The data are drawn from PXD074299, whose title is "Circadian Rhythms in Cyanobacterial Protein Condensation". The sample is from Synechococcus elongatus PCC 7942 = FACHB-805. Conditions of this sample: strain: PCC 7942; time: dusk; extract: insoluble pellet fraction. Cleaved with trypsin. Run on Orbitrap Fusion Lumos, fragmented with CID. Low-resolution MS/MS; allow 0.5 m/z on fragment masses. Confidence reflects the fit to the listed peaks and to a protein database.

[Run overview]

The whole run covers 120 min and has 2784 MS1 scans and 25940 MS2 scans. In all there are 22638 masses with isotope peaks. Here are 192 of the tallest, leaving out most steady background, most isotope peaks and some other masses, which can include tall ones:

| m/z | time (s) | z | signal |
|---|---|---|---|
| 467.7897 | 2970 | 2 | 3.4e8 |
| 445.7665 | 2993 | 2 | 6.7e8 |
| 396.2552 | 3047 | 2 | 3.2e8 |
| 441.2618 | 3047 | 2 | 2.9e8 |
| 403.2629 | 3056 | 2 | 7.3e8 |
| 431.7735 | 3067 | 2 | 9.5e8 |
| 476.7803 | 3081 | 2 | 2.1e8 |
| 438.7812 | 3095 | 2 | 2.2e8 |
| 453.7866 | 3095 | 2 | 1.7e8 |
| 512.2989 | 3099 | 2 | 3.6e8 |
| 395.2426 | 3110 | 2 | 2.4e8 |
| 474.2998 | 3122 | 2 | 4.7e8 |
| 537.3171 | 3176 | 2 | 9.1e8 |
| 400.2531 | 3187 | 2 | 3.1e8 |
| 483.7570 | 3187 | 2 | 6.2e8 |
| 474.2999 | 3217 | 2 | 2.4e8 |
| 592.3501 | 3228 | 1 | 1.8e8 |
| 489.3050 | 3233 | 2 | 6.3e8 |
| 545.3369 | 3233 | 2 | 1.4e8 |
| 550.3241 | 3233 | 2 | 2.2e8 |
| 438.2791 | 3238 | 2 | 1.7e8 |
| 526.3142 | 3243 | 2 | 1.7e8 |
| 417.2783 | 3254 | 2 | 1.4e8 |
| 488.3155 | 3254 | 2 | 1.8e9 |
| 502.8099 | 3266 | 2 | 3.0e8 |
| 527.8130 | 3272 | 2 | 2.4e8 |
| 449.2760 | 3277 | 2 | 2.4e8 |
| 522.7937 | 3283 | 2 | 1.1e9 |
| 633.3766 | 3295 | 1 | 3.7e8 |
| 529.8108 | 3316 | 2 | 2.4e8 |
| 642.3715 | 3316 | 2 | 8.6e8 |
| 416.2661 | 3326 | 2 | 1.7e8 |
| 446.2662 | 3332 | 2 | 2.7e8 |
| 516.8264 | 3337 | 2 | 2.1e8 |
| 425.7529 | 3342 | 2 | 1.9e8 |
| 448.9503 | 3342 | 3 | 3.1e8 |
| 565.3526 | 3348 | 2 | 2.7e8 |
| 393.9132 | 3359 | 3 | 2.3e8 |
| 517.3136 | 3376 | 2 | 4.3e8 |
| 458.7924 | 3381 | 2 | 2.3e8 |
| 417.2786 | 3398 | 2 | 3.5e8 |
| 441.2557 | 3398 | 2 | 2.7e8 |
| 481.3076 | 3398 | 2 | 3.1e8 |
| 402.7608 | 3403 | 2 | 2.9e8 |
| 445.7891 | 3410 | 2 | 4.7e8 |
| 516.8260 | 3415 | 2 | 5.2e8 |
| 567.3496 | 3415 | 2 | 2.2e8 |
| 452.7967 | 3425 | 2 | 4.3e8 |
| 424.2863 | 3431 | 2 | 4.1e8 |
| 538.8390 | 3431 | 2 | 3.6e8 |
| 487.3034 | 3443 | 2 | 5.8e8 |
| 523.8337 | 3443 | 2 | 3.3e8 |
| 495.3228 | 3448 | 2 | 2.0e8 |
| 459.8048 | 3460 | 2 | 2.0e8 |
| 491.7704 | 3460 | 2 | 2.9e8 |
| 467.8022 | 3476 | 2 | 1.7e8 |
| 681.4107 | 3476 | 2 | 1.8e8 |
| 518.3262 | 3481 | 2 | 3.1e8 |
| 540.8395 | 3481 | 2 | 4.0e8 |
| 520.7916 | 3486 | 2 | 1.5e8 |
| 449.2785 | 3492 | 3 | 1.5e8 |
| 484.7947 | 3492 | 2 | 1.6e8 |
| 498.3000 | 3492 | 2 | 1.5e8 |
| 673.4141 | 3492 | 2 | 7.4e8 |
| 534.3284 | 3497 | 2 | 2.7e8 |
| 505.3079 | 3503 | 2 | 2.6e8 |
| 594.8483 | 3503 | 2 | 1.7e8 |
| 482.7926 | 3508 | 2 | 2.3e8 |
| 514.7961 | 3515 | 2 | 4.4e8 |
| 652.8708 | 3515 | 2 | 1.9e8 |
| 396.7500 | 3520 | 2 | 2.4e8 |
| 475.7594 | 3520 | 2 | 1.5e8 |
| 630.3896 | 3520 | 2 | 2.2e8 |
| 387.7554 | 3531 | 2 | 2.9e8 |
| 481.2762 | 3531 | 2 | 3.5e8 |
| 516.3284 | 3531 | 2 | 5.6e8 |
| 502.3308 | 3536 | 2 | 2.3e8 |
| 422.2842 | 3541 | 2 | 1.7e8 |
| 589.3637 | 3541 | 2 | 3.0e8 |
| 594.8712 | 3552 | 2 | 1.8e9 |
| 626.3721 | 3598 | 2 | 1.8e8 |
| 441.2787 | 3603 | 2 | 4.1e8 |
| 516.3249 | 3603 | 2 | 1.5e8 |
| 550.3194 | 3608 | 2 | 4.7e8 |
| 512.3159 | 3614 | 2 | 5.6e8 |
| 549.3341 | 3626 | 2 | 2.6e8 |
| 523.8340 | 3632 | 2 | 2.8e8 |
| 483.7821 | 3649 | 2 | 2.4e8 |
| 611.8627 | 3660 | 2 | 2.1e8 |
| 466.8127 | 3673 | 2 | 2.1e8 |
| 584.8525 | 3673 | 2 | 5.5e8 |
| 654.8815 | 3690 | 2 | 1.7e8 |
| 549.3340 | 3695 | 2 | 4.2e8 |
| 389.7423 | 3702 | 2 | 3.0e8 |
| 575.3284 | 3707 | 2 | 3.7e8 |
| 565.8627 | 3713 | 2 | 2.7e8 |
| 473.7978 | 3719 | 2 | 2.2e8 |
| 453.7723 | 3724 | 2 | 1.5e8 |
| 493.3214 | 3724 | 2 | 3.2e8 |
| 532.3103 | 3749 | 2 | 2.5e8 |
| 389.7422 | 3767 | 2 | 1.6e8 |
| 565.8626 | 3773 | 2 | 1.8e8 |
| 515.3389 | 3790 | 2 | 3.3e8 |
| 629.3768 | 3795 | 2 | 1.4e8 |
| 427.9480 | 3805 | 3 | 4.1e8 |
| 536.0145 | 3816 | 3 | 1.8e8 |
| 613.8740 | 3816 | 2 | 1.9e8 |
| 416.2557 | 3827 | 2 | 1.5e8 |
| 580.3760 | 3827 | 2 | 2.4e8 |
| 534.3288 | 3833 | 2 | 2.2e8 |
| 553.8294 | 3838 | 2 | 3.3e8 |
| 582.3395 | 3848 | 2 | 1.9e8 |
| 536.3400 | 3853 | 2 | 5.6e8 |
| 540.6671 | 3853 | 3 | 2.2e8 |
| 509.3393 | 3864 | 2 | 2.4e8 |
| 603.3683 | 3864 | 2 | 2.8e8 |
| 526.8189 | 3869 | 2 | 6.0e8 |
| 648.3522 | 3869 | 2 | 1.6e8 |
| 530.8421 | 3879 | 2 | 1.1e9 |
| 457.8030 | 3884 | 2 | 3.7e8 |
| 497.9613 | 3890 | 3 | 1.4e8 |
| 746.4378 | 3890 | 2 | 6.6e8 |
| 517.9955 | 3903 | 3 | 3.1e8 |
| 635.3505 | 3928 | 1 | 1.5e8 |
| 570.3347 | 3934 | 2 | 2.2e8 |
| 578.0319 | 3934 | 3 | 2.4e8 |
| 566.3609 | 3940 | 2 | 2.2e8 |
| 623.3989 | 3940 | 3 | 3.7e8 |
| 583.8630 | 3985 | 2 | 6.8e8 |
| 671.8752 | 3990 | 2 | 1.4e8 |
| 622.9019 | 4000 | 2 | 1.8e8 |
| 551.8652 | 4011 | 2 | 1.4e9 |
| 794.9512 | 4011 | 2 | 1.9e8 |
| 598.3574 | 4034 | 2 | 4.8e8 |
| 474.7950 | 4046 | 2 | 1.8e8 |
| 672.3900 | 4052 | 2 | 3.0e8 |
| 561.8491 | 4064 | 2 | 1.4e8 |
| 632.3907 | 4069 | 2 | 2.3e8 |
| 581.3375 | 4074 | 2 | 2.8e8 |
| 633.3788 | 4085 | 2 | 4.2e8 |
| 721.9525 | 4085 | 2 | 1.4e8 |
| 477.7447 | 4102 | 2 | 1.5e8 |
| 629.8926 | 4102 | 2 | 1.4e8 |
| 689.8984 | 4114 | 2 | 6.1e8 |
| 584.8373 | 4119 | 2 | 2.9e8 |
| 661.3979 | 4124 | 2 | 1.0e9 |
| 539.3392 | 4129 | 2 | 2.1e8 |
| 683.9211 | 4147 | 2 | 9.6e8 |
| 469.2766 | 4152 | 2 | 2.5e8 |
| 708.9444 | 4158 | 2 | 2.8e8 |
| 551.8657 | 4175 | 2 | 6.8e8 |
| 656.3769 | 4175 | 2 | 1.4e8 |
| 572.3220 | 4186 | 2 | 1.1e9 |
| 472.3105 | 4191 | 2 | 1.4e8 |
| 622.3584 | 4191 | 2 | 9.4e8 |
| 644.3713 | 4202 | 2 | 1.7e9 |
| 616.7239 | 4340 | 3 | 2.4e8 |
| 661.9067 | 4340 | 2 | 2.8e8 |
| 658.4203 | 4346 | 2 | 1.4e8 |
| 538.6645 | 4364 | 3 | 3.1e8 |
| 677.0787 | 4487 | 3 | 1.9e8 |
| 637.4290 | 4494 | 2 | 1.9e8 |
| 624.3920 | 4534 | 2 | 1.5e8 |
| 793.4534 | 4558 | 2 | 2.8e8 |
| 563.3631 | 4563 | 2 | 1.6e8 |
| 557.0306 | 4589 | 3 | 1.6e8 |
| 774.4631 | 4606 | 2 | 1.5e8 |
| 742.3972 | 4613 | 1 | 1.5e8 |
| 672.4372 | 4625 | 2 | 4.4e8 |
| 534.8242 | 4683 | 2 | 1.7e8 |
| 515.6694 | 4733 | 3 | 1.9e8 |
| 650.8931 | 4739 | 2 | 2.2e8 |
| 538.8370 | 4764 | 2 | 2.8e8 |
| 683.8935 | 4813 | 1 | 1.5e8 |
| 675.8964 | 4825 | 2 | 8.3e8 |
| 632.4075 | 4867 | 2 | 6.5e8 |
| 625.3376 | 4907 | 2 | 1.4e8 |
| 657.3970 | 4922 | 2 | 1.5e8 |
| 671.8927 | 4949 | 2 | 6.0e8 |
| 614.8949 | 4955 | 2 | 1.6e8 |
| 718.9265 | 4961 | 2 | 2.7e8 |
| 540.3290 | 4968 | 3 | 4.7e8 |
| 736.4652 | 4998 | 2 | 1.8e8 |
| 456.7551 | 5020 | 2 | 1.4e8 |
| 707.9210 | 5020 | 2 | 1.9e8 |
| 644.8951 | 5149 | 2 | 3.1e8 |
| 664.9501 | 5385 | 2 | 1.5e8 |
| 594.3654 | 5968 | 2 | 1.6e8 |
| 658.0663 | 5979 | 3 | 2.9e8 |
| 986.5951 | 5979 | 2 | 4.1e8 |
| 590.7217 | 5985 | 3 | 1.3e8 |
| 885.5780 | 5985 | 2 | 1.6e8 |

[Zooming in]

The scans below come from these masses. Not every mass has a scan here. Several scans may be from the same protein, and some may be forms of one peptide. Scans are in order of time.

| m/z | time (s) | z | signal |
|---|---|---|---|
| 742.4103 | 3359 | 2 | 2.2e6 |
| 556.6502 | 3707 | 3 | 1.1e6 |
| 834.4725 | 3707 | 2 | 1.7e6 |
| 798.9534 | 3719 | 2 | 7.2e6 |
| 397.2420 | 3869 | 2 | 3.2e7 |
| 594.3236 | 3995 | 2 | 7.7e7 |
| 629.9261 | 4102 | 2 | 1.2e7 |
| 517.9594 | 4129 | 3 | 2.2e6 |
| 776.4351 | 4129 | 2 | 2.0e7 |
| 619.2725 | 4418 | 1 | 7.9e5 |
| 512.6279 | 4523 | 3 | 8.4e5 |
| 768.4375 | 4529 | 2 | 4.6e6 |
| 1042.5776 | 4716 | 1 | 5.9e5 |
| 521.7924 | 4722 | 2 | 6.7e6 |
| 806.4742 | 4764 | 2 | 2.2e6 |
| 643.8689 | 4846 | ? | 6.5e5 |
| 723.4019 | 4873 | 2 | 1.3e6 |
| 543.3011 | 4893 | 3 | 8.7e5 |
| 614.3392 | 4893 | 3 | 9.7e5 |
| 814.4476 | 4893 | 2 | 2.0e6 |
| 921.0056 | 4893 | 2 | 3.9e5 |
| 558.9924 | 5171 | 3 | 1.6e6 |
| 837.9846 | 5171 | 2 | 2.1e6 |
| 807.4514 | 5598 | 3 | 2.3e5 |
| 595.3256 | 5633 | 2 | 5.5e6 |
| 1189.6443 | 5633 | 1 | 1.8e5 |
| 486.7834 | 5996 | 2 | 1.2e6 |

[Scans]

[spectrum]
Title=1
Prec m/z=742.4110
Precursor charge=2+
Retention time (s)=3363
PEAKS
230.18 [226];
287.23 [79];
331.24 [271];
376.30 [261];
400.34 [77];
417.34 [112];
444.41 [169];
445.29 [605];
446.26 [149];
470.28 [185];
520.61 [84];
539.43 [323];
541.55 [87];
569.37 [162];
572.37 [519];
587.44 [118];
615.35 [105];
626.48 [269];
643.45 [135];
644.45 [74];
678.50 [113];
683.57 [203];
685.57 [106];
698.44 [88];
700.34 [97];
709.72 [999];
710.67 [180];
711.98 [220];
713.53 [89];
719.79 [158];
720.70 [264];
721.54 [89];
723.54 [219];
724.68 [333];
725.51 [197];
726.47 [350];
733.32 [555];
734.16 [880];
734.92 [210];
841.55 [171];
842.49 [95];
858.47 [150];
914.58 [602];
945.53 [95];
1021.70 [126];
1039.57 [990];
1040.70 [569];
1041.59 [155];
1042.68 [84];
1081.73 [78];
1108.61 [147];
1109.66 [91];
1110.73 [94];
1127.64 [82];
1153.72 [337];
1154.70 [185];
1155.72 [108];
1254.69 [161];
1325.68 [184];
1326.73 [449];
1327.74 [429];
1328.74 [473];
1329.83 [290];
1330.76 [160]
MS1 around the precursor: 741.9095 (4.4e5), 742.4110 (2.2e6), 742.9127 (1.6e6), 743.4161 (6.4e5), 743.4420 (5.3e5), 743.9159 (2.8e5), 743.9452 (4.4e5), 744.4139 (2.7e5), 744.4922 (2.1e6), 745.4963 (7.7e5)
Best hit: [TMT6plex]-TNPTTNSYK[TMT6plex] (confidence 99%)
Annotation: 1039.57 y7 | 445.29 b2 | 1040.70 y7 iso1 | 733.32 precursor-H2O++ | 726.47 b5-H2O | 1153.72 y8 | 539.43 y2 | 331.24 b1 | 626.48 y3 | 376.30 y1 | 1154.70 y8 iso1 | 841.55 y5 | 858.47 b6 | 446.26 b2 iso1 | 1108.61 b8 | 643.45 b4 | 417.34 a2 | 615.35 a4 | 842.49 y5 iso1 | 945.53 b7 | 1109.66 b8 iso1 | 520.61 y7++ | 644.45 b4 iso1

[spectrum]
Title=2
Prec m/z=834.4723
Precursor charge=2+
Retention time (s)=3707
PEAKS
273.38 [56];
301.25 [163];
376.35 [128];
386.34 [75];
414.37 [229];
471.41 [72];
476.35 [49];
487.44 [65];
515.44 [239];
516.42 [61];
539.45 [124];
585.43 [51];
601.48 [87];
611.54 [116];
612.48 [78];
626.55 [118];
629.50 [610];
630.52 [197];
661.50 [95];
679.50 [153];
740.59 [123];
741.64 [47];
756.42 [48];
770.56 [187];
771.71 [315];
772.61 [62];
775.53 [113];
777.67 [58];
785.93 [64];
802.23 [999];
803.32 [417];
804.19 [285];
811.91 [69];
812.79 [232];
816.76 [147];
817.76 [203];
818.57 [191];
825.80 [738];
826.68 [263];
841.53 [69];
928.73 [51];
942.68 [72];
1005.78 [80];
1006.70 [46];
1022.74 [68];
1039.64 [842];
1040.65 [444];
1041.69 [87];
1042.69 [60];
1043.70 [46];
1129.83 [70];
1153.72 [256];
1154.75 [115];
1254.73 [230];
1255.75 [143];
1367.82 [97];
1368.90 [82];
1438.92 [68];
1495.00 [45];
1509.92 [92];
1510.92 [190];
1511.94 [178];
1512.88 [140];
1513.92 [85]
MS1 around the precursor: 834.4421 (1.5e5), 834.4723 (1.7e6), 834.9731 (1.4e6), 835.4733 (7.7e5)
Compared with scan 1, this peptide measures about 184.12 Da heavier. The peaks in common include that scan's y1, y2, y3, y5, y7 and y8. Moved by the same mass: scan 1's b1 to 515.44 (b3 here), b2 to 629.50 (b4 here), b6 to 1042.69 (b8 here), b7 to 1129.83 (b9 here).
Best hit: [TMT6plex]-ALTNPTTNSYK[TMT6plex] (confidence 99%)
Annotation: 1039.64 y7 | 825.80 precursor-H2O++ | 629.50 b4 | 1040.65 y7 iso1 | 1153.72 y8 | 515.44 b3 | 1254.73 y9 | 414.37 b2 | 630.52 b4 iso1 | 301.25 b1 | 1255.75 y9 iso1 | 376.35 y1 | 539.45 y2 | 740.59 y4 | 626.55 y3 | 611.54 b4-H2O | 1154.75 y8 iso1 | 1367.82 y10 | 601.48 a4 | 1368.90 y10 iso1 | 386.34 a2 | 942.68 y6 | 1129.83 b9 | 841.53 y5 | 1022.74 y7-NH3 | 487.44 a3 | 516.42 b3 iso1 | 1042.69 b8 | 273.38 a1 | 928.73 b7 | 741.64 y4 iso1 | 1043.70 b8 iso1

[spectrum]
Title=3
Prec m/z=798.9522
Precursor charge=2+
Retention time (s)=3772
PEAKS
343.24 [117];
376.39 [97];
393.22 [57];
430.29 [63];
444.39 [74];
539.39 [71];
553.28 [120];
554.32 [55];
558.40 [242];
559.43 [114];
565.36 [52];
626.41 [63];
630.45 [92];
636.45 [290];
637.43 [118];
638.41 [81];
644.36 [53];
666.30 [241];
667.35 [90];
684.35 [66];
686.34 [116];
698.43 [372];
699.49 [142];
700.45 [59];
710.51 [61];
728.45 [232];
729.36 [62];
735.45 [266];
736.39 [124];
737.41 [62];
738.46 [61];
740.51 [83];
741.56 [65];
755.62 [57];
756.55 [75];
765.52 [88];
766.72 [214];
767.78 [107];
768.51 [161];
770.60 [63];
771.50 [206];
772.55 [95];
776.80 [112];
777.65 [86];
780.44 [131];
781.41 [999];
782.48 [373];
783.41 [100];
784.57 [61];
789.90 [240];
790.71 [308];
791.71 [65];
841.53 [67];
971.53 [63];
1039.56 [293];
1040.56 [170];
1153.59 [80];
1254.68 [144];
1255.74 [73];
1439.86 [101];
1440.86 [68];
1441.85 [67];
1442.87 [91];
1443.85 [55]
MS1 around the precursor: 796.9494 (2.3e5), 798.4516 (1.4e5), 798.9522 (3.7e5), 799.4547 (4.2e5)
Relative to scan 2, this peptide measures about 71.04 Da lighter. Recurring here: that scan's y1, y2, y3, y4, y5, y7, y8 and y9. Moved by the same mass: that scan's b2 to 343.24 (b1 here), b3 to 444.39 (b2 here), b4 to 558.40 (b3 here), b8 to 971.53 (b7 here).
Best hit: [TMT6plex]-LTNPTTNSYK[TMT6plex] (confidence 99%)
Annotation: 1039.56 y7 | 558.40 b3 | 789.90 precursor-H2O++ | 728.45 a5 | 1254.68 y9 | 343.24 b1 | 559.43 b3 iso1 | 376.39 y1 | 740.51 y4 | 1153.59 y8 | 756.55 b5 | 444.39 b2 | 1255.74 y9 iso1 | 539.39 y2 | 841.53 y5 | 626.41 y3 | 971.53 b7

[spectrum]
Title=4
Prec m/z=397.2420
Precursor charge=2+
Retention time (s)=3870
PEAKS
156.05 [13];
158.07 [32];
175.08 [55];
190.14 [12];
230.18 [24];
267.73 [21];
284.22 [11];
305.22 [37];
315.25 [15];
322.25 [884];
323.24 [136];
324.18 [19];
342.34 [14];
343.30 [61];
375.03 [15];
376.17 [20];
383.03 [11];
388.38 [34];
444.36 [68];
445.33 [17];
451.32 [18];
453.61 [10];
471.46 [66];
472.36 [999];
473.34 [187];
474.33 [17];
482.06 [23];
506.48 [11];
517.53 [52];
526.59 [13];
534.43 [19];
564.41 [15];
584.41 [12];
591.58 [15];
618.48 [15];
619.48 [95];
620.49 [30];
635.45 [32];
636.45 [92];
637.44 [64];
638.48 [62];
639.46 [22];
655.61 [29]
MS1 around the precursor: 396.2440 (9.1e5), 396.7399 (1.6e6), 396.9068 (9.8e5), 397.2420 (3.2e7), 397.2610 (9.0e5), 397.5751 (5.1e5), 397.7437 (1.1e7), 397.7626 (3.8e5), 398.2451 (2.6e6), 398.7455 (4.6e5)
Best hit: unassigned

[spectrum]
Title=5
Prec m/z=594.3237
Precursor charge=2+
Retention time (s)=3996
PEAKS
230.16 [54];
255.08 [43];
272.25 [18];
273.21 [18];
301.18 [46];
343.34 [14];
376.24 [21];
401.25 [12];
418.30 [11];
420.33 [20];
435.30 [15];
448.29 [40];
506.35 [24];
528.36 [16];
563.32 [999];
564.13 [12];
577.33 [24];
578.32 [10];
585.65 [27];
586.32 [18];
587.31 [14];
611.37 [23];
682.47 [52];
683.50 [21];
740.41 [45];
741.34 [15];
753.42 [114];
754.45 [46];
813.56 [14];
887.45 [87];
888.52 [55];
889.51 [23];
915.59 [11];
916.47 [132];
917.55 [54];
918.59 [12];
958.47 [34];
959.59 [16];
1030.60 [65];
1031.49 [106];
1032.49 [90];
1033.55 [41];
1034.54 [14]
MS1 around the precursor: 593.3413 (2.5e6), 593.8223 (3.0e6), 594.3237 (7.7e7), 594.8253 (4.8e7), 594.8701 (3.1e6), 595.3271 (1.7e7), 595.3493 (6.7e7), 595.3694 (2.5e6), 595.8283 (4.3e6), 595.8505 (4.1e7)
Best hit: [TMT6plex]-AFYAAYPR (confidence 99%)
Annotation: 916.47 b6 | 753.42 b5 | 887.45 y7 | 917.55 b6 iso1 | 682.47 b4 | 301.18 b1 | 754.45 b5 iso1 | 740.41 y6 | 255.08 y2-NH3 | 448.29 b2 | 577.33 y5 | 506.35 y4 | 611.37 b3 | 683.50 b4 iso1 | 741.34 y6 iso1 | 578.32 y5 iso1

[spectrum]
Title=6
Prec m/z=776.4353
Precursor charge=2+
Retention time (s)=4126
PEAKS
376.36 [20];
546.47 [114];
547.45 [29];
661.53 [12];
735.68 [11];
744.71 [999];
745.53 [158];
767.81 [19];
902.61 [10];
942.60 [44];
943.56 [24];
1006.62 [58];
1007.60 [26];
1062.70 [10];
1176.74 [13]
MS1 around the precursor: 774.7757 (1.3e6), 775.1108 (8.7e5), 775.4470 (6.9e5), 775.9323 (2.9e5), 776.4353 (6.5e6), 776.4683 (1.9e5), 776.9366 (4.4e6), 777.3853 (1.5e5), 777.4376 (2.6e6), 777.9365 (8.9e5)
Best hit: [TMT6plex]-M[Oxidation]LC[Carbamidomethyl]AGIDGIK[TMT6plex] (confidence 90%)
Annotation: 546.47 y3 | 1006.62 b7 | 547.45 y3 iso1 | 1007.60 b7 iso1 | 376.36 y1 | 1176.74 b9 | 661.53 y4 | 1062.70 y8 | 902.61 y7

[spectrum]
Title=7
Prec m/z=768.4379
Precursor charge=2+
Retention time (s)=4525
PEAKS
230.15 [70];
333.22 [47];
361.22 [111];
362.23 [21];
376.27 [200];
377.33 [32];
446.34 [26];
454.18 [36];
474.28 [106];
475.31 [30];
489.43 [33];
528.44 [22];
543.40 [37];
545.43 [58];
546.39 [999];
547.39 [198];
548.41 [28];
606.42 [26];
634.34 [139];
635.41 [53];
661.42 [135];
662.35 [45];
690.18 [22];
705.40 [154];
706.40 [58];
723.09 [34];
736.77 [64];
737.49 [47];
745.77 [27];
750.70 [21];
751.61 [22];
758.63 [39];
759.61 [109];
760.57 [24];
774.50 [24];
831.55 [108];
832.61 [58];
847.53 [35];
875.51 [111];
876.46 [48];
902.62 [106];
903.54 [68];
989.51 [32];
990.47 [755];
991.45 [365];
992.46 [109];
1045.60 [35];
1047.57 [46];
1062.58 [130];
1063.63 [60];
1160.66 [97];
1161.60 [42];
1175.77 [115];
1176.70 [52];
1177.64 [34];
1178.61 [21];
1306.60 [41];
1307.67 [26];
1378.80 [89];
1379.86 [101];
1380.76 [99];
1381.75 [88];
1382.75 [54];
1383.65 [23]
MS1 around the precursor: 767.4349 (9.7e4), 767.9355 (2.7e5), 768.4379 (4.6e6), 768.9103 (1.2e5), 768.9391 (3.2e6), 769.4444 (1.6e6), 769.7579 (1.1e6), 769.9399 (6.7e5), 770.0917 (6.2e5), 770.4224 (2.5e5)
Relative to scan 6, this peptide measures about 15.99 Da lighter. The peaks in common include scan 6's y1, y3, y4, y7 and y8. Shifted by that mass: that scan's b7 to 990.47, b9 to 1160.66.
Best hit: [TMT6plex]-MLC[Carbamidomethyl]AGIDGIK[TMT6plex] (confidence 99%)
Annotation: 546.39 y3 | 990.47 b7 | 991.45 b7 iso1 | 376.27 y1 | 547.39 y3 iso1 | 705.40 b4 | 634.34 b3 | 661.42 y4 | 1062.58 y8 | 1175.77 y9 | 875.51 b6 | 361.22 b1 | 759.61 precursor-H2O++ | 831.55 y6 | 902.62 y7 | 474.28 b2 | 1160.66 b9 | 903.54 y7 iso1 | 1063.63 y8 iso1 | 832.61 y6 iso1 | 706.40 b4 iso1 | 635.41 b3 iso1 | 1176.70 y9 iso1 | 876.46 b6 iso1 | 333.22 a1 | 1047.57 b8 | 662.35 y4 iso1 | 1161.60 b9 iso1 | 1045.60 y8-NH3 | 847.53 a6 | 489.43 y2 | 377.33 y1 iso1 | 475.31 b2 iso1 | 606.42 a3 | 446.34 a2 | 774.50 y5 | 528.44 y3-H2O | 362.23 b1 iso1

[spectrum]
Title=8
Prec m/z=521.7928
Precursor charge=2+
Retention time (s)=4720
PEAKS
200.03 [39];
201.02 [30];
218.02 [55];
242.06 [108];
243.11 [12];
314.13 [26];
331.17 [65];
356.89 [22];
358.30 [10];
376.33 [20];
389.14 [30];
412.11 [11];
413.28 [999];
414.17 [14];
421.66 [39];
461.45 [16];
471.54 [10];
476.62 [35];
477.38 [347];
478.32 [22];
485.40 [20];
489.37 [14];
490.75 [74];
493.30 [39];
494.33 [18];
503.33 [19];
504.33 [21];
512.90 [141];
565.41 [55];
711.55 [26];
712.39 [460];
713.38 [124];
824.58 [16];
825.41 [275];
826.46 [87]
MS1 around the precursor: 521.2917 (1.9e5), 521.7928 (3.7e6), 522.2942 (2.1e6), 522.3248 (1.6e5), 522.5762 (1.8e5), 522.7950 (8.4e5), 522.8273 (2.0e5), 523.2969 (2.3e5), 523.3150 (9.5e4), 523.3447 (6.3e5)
Best hit: [TMT6plex]-TYAFLQA (confidence 95%)
Annotation: 712.39 y6 | 825.41 b5 | 512.90 precursor-H2O++ | 713.38 y6 iso1 | 826.46 b5 iso1 | 218.02 y2 | 565.41 b3 | 200.03 y2-H2O | 314.13 y3-NH3

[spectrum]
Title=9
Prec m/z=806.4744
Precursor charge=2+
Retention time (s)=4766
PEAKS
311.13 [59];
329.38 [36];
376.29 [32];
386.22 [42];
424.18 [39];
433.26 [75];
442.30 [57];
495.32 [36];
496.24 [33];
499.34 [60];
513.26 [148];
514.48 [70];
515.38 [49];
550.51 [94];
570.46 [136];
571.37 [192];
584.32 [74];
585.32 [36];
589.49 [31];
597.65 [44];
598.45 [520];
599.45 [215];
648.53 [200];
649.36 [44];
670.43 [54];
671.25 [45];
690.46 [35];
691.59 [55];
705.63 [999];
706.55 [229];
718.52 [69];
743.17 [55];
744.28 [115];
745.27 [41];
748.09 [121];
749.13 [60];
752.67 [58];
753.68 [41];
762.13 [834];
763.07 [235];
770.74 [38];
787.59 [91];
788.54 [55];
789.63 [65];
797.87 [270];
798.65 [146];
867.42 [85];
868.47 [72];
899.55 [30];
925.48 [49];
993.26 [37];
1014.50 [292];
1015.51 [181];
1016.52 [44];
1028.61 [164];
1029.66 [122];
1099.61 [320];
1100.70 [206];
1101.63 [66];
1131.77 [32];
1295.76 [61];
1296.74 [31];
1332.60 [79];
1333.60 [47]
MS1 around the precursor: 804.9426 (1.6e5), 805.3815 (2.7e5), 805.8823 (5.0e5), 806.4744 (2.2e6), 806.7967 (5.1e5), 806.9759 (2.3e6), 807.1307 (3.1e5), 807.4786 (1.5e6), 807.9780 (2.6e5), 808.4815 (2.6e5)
Best hit: [TMT6plex]-RLVPGFEAPVNLA (confidence 99%)
Annotation: 705.63 b11++ | 762.13 b12++ | 598.45 b3 | 1099.61 b8 | 1014.50 y10 | 599.45 b3 iso1 | 1100.70 b8 iso1 | 648.53 b10++ | 1015.51 y10 iso1 | 1028.61 b7 | 513.26 y5 | 570.46 a3 | 1029.66 b7 iso1 | 550.51 b8++ | 584.32 y6 | 1295.76 b10 | 499.34 b2 | 386.22 b1 | 495.32 y5-H2O | 585.32 y6 iso1 | 1296.74 b10 iso1 | 899.55 b6

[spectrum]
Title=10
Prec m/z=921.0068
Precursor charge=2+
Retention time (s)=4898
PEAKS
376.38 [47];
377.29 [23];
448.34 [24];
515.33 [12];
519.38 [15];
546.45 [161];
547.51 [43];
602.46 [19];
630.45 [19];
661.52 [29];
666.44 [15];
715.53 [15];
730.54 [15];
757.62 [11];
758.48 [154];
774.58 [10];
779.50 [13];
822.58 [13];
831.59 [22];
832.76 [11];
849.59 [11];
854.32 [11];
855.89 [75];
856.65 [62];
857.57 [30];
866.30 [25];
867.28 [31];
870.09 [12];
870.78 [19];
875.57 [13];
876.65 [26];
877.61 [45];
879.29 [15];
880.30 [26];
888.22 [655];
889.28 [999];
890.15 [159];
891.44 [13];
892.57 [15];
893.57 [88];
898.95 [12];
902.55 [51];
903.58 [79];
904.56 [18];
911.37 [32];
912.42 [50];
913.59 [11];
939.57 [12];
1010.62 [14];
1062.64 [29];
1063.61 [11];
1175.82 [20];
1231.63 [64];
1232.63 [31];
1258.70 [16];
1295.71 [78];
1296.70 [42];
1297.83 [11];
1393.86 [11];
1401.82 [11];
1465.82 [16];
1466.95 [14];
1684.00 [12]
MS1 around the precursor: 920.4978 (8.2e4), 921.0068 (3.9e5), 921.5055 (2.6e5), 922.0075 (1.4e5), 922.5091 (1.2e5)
Against scan 6, this peptide measures about 289.14 Da heavier. Recurring here: that scan's y1, y3, y4, y7 and y8. Shifted by that mass: that scan's b7 to 1295.71 (b10 here), b9 to 1465.82 (b12 here).
Best hit: [TMT6plex]-FAAM[Oxidation]LC[Carbamidomethyl]AGIDGIK[TMT6plex] (confidence 90%)
Annotation: 546.45 y3 | 1295.71 b10 | 902.55 y7 | 376.38 y1 | 547.51 y3 iso1 | 1296.70 b10 iso1 | 1062.64 y8 | 661.52 y4 | 448.34 b2 | 377.29 b1 | 831.59 y6 | 1465.82 b12 | 1466.95 b12 iso1 | 939.57 b6 | 832.76 y6 iso1 | 1063.61 y8 iso1 | 774.58 y5

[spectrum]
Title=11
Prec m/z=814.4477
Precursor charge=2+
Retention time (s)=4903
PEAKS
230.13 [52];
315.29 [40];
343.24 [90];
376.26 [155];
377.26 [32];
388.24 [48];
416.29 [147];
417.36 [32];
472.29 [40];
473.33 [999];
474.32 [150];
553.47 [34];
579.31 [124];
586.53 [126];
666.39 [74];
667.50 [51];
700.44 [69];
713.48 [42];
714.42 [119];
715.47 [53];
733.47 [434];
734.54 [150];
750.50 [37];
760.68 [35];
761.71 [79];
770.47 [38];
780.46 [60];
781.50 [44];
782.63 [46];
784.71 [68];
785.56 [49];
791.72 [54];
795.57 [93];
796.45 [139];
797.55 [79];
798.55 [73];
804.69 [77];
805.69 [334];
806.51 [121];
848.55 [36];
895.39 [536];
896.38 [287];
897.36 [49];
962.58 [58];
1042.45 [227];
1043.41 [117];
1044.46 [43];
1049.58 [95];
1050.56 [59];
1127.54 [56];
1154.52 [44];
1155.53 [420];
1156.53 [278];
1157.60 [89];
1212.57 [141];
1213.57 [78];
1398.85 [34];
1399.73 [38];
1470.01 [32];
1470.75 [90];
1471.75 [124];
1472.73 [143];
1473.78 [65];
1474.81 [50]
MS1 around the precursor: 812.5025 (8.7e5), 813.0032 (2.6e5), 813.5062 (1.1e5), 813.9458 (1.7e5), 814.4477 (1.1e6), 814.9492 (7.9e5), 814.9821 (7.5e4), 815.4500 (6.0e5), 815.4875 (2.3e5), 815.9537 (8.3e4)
Best hit: [TMT6plex]-WYSNDFLPK[TMT6plex] (confidence 99%)
Annotation: 473.33 y2 | 895.39 b5 | 733.47 y4 | 1155.53 b7 | 805.69 precursor-H2O++ | 896.38 b5 iso1 | 1156.53 b7 iso1 | 1042.45 b6 | 376.26 y1 | 474.32 y2 iso1 | 734.54 y4 iso1 | 416.29 b1 | 1212.57 y8 | 586.53 y3 | 579.31 b2 | 1043.41 b6 iso1 | 1049.58 y7 | 1213.57 y8 iso1 | 666.39 b3 | 780.46 b4 | 1050.56 y7 iso1 | 962.58 y6 | 1127.54 a7 | 388.24 a1 | 848.55 y5 | 417.36 b1 iso1 | 377.26 y1 iso1

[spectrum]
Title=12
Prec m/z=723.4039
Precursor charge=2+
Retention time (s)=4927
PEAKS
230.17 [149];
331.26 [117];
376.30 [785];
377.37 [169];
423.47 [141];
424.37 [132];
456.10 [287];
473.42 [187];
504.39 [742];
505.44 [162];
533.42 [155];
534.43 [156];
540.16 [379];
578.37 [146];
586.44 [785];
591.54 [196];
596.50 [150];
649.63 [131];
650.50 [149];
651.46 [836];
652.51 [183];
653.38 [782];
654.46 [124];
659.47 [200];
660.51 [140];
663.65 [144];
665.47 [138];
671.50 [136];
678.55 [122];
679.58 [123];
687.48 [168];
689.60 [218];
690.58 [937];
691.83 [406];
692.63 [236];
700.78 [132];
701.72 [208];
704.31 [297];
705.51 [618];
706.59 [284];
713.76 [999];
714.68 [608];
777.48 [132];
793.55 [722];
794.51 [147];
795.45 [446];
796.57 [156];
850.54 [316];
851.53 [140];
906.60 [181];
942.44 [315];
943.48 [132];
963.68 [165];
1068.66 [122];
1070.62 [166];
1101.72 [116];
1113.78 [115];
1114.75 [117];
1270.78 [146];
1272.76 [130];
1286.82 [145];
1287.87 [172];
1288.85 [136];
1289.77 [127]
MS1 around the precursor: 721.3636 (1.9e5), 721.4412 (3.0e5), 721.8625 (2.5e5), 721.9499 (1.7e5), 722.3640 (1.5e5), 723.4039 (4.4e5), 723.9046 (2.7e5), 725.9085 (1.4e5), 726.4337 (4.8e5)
Best hit: TYAFLQAFQK[TMT6plex] (confidence 99%)
Annotation: 651.46 y3 | 376.30 y1 | 504.39 y2 | 795.45 b7 | 850.54 y5 | 942.44 b8 | 591.54 y8++ | 652.51 y3 iso1 | 377.37 y1 iso1 | 1070.62 b9 | 963.68 y6 | 505.44 y2 iso1 | 796.57 b7 iso1 | 578.37 b5-H2O | 851.53 y5 iso1 | 777.48 b7-H2O | 943.48 b8 iso1

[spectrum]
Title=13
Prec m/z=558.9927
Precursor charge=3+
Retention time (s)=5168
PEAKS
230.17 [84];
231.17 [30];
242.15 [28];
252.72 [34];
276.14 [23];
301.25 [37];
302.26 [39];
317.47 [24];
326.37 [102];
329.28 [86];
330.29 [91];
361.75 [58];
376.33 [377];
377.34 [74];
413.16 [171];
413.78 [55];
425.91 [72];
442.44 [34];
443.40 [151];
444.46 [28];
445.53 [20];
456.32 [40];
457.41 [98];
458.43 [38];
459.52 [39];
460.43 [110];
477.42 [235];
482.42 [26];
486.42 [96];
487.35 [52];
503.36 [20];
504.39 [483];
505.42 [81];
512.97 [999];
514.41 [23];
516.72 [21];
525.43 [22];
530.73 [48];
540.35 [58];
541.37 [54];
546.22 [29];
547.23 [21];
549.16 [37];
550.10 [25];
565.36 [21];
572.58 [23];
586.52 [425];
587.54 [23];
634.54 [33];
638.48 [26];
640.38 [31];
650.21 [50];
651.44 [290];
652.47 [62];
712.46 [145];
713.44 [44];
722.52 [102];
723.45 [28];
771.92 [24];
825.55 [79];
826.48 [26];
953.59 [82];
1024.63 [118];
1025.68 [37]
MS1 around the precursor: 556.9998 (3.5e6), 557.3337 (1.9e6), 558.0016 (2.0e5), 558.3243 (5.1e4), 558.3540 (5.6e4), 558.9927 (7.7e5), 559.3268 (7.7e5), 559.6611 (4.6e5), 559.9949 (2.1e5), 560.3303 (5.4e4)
Against scan 12, this peptide measures about 229.16 Da heavier. Shared peaks include scan 12's y1, y2 and y3. Shifted by that mass: that scan's b7 to 1024.63.
Best hit: [TMT6plex]-TYAFLQAFQK[TMT6plex] (confidence 99%)
Annotation: 512.97 b7++ | 504.39 y2 | 586.52 b8++ | 376.33 y1 | 651.44 y3 | 477.42 b6++ | 413.16 b5++ | 712.46 b4 | 1024.63 b7 | 722.52 y4 | 326.37 y3++ | 486.42 y2-H2O | 953.59 b6 | 505.42 y2 iso1 | 825.55 b5 | 377.34 y1 iso1 | 425.91 y5++ | 652.47 y3 iso1 | 713.44 b4 iso1 | 1025.68 b7 iso1 | 723.45 y4 iso1 | 482.42 y6++ | 826.48 b5 iso1 | 565.36 b3

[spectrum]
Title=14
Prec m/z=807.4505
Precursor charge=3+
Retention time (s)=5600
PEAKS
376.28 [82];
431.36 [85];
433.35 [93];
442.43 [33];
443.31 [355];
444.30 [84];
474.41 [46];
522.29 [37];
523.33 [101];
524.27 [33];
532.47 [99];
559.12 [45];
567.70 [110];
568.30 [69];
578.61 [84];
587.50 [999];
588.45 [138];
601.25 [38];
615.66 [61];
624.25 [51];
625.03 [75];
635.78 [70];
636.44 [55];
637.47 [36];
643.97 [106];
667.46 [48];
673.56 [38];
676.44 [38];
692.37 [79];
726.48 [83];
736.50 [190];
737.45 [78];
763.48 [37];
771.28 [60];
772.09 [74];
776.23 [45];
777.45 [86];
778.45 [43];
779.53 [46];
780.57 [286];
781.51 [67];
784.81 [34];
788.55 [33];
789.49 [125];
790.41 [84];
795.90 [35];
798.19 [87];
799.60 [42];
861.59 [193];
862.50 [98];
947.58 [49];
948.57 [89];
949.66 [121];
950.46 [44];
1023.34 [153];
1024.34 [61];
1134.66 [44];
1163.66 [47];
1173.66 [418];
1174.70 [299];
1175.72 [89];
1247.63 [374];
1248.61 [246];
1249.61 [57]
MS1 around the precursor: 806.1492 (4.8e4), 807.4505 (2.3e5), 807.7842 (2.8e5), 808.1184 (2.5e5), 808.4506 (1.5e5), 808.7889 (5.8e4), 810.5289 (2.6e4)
Best hit: unknown

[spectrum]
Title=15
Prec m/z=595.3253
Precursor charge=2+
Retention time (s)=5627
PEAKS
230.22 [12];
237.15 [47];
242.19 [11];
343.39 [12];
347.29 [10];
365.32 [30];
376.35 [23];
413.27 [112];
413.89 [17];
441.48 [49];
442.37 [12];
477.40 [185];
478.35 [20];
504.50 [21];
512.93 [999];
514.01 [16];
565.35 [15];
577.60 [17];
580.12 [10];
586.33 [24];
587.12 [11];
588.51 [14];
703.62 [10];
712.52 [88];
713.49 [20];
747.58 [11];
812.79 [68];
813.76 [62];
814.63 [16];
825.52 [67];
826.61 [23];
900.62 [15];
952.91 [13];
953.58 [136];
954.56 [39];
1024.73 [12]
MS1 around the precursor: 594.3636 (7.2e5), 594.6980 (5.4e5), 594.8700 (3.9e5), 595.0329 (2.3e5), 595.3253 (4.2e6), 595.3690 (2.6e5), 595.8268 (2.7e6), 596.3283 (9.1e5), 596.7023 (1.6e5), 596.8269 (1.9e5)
Compared with scan 8, this peptide measures about 147.06 Da heavier. Recurring here: that scan's b5. Moved by the same mass: that scan's b3 to 712.52 (b4 here), y2 to 365.32 (y3 here).
Best hit: [TMT6plex]-TYAFLQAF (confidence 99%)
Annotation: 477.40 b2-NH3 or b6++ | 953.58 b6 | 712.52 b4 | 825.52 b5 | 237.15 y2 | 954.56 b6 iso1 | 365.32 y3 | 586.33 precursor-H2O++ | 826.61 b5 iso1 | 713.49 b4 iso1

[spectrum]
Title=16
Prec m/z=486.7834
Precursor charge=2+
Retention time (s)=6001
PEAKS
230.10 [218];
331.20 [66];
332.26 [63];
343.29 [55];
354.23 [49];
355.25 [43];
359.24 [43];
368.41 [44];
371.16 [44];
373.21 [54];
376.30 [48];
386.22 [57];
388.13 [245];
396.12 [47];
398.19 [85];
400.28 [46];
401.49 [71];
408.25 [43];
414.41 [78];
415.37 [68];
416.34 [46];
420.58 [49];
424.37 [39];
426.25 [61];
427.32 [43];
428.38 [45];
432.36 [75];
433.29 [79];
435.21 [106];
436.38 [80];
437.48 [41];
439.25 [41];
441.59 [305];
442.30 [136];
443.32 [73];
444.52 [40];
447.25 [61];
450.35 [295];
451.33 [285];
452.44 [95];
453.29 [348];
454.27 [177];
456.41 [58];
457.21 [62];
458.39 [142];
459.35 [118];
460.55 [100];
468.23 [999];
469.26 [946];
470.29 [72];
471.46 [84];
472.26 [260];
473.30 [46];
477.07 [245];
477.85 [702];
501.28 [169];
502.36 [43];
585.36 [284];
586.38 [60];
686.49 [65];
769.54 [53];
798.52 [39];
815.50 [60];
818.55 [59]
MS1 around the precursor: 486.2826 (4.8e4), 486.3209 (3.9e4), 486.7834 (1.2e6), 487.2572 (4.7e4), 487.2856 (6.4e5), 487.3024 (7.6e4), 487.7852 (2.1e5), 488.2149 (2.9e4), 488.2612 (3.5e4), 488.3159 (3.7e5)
Best hit: LQTEIGRR (confidence 95%)
Annotation: 477.85 precursor-H2O++ | 585.36 b5 | 472.26 b4 | 388.13 y3 | 501.28 y4 | 331.20 y2 | 586.38 b5 iso1 | 343.29 b3 | 473.30 b4 iso1 | 371.16 y3-NH3 | 502.36 y4 iso1 | 798.52 b7

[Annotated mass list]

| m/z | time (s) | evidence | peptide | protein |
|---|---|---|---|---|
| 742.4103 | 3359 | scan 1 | [TMT6plex]-TNPTTNSYK[TMT6plex] | Glutamine synthetase (Q31L83) |
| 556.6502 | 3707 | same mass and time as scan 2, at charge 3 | [TMT6plex]-ALTNPTTNSYK[TMT6plex] | Glutamine synthetase (Q31L83) |
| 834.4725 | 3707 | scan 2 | [TMT6plex]-ALTNPTTNSYK[TMT6plex] | Glutamine synthetase (Q31L83) |
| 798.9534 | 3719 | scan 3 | [TMT6plex]-LTNPTTNSYK[TMT6plex] | Glutamine synthetase (Q31L83) |
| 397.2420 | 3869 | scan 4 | unknown | - |
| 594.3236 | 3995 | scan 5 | [TMT6plex]-AFYAAYPR | thf1 |
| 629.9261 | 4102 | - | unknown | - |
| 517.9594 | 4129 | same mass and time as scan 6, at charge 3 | [TMT6plex]-M[Oxidation]LC[Carbamidomethyl]AGIDGIK[TMT6plex] | Glutamine synthetase (Q31L83) |
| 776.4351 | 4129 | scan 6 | [TMT6plex]-M[Oxidation]LC[Carbamidomethyl]AGIDGIK[TMT6plex] | Glutamine synthetase (Q31L83) |
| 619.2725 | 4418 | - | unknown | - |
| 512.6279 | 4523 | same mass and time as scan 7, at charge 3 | [TMT6plex]-MLC[Carbamidomethyl]AGIDGIK[TMT6plex] | Glutamine synthetase (Q31L83) |
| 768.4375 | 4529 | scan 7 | [TMT6plex]-MLC[Carbamidomethyl]AGIDGIK[TMT6plex] | Glutamine synthetase (Q31L83) |
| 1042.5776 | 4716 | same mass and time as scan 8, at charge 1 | [TMT6plex]-TYAFLQA | DUF3887 domain-containing protein (Q31QP4) |
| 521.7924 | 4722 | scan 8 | [TMT6plex]-TYAFLQA | DUF3887 domain-containing protein (Q31QP4) |
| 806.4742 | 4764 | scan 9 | [TMT6plex]-RLVPGFEAPVNLA | Glutamine synthetase (Q31L83) |
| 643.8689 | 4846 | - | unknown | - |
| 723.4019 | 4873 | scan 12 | TYAFLQAFQK[TMT6plex] | DUF3887 domain-containing protein (Q31QP4) |
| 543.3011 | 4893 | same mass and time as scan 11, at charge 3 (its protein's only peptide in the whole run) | [TMT6plex]-WYSNDFLPK[TMT6plex] | Uncharacterized protein (Q31KJ4) (rests on one peptide) |
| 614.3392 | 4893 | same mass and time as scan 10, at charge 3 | [TMT6plex]-FAAM[Oxidation]LC[Carbamidomethyl]AGIDGIK[TMT6plex] | Glutamine synthetase (Q31L83) |
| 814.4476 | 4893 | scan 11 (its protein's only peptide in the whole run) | [TMT6plex]-WYSNDFLPK[TMT6plex] | Uncharacterized protein (Q31KJ4) (rests on one peptide) |
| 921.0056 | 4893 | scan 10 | [TMT6plex]-FAAM[Oxidation]LC[Carbamidomethyl]AGIDGIK[TMT6plex] | Glutamine synthetase (Q31L83) |
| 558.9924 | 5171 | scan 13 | [TMT6plex]-TYAFLQAFQK[TMT6plex] | DUF3887 domain-containing protein (Q31QP4) |
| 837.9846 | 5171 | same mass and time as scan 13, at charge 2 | [TMT6plex]-TYAFLQAFQK[TMT6plex] | DUF3887 domain-containing protein (Q31QP4) |
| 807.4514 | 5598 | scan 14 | unknown | - |
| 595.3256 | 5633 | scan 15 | [TMT6plex]-TYAFLQAF | DUF3887 domain-containing protein (Q31QP4) |
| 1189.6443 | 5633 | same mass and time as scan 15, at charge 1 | [TMT6plex]-TYAFLQAF | DUF3887 domain-containing protein (Q31QP4) |
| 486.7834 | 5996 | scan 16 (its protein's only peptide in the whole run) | LQTEIGRR | Nuclease SbcCD subunit C (Q31LN0) (rests on one peptide) |

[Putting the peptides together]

- Scans 1, 2, 3, 6, 7, 9 and 10: 6 peptides of Glutamine synthetase (Synpcc7942_2156, Q31L83). These scans cover residues 313-336 and 375-387 of its 473 residues.
- Scans 8, 12, 13 and 15: 3 peptides of DUF3887 domain-containing protein (Synpcc7942_0593, Q31QP4). These scans cover residues 49-58 of its 250 residues.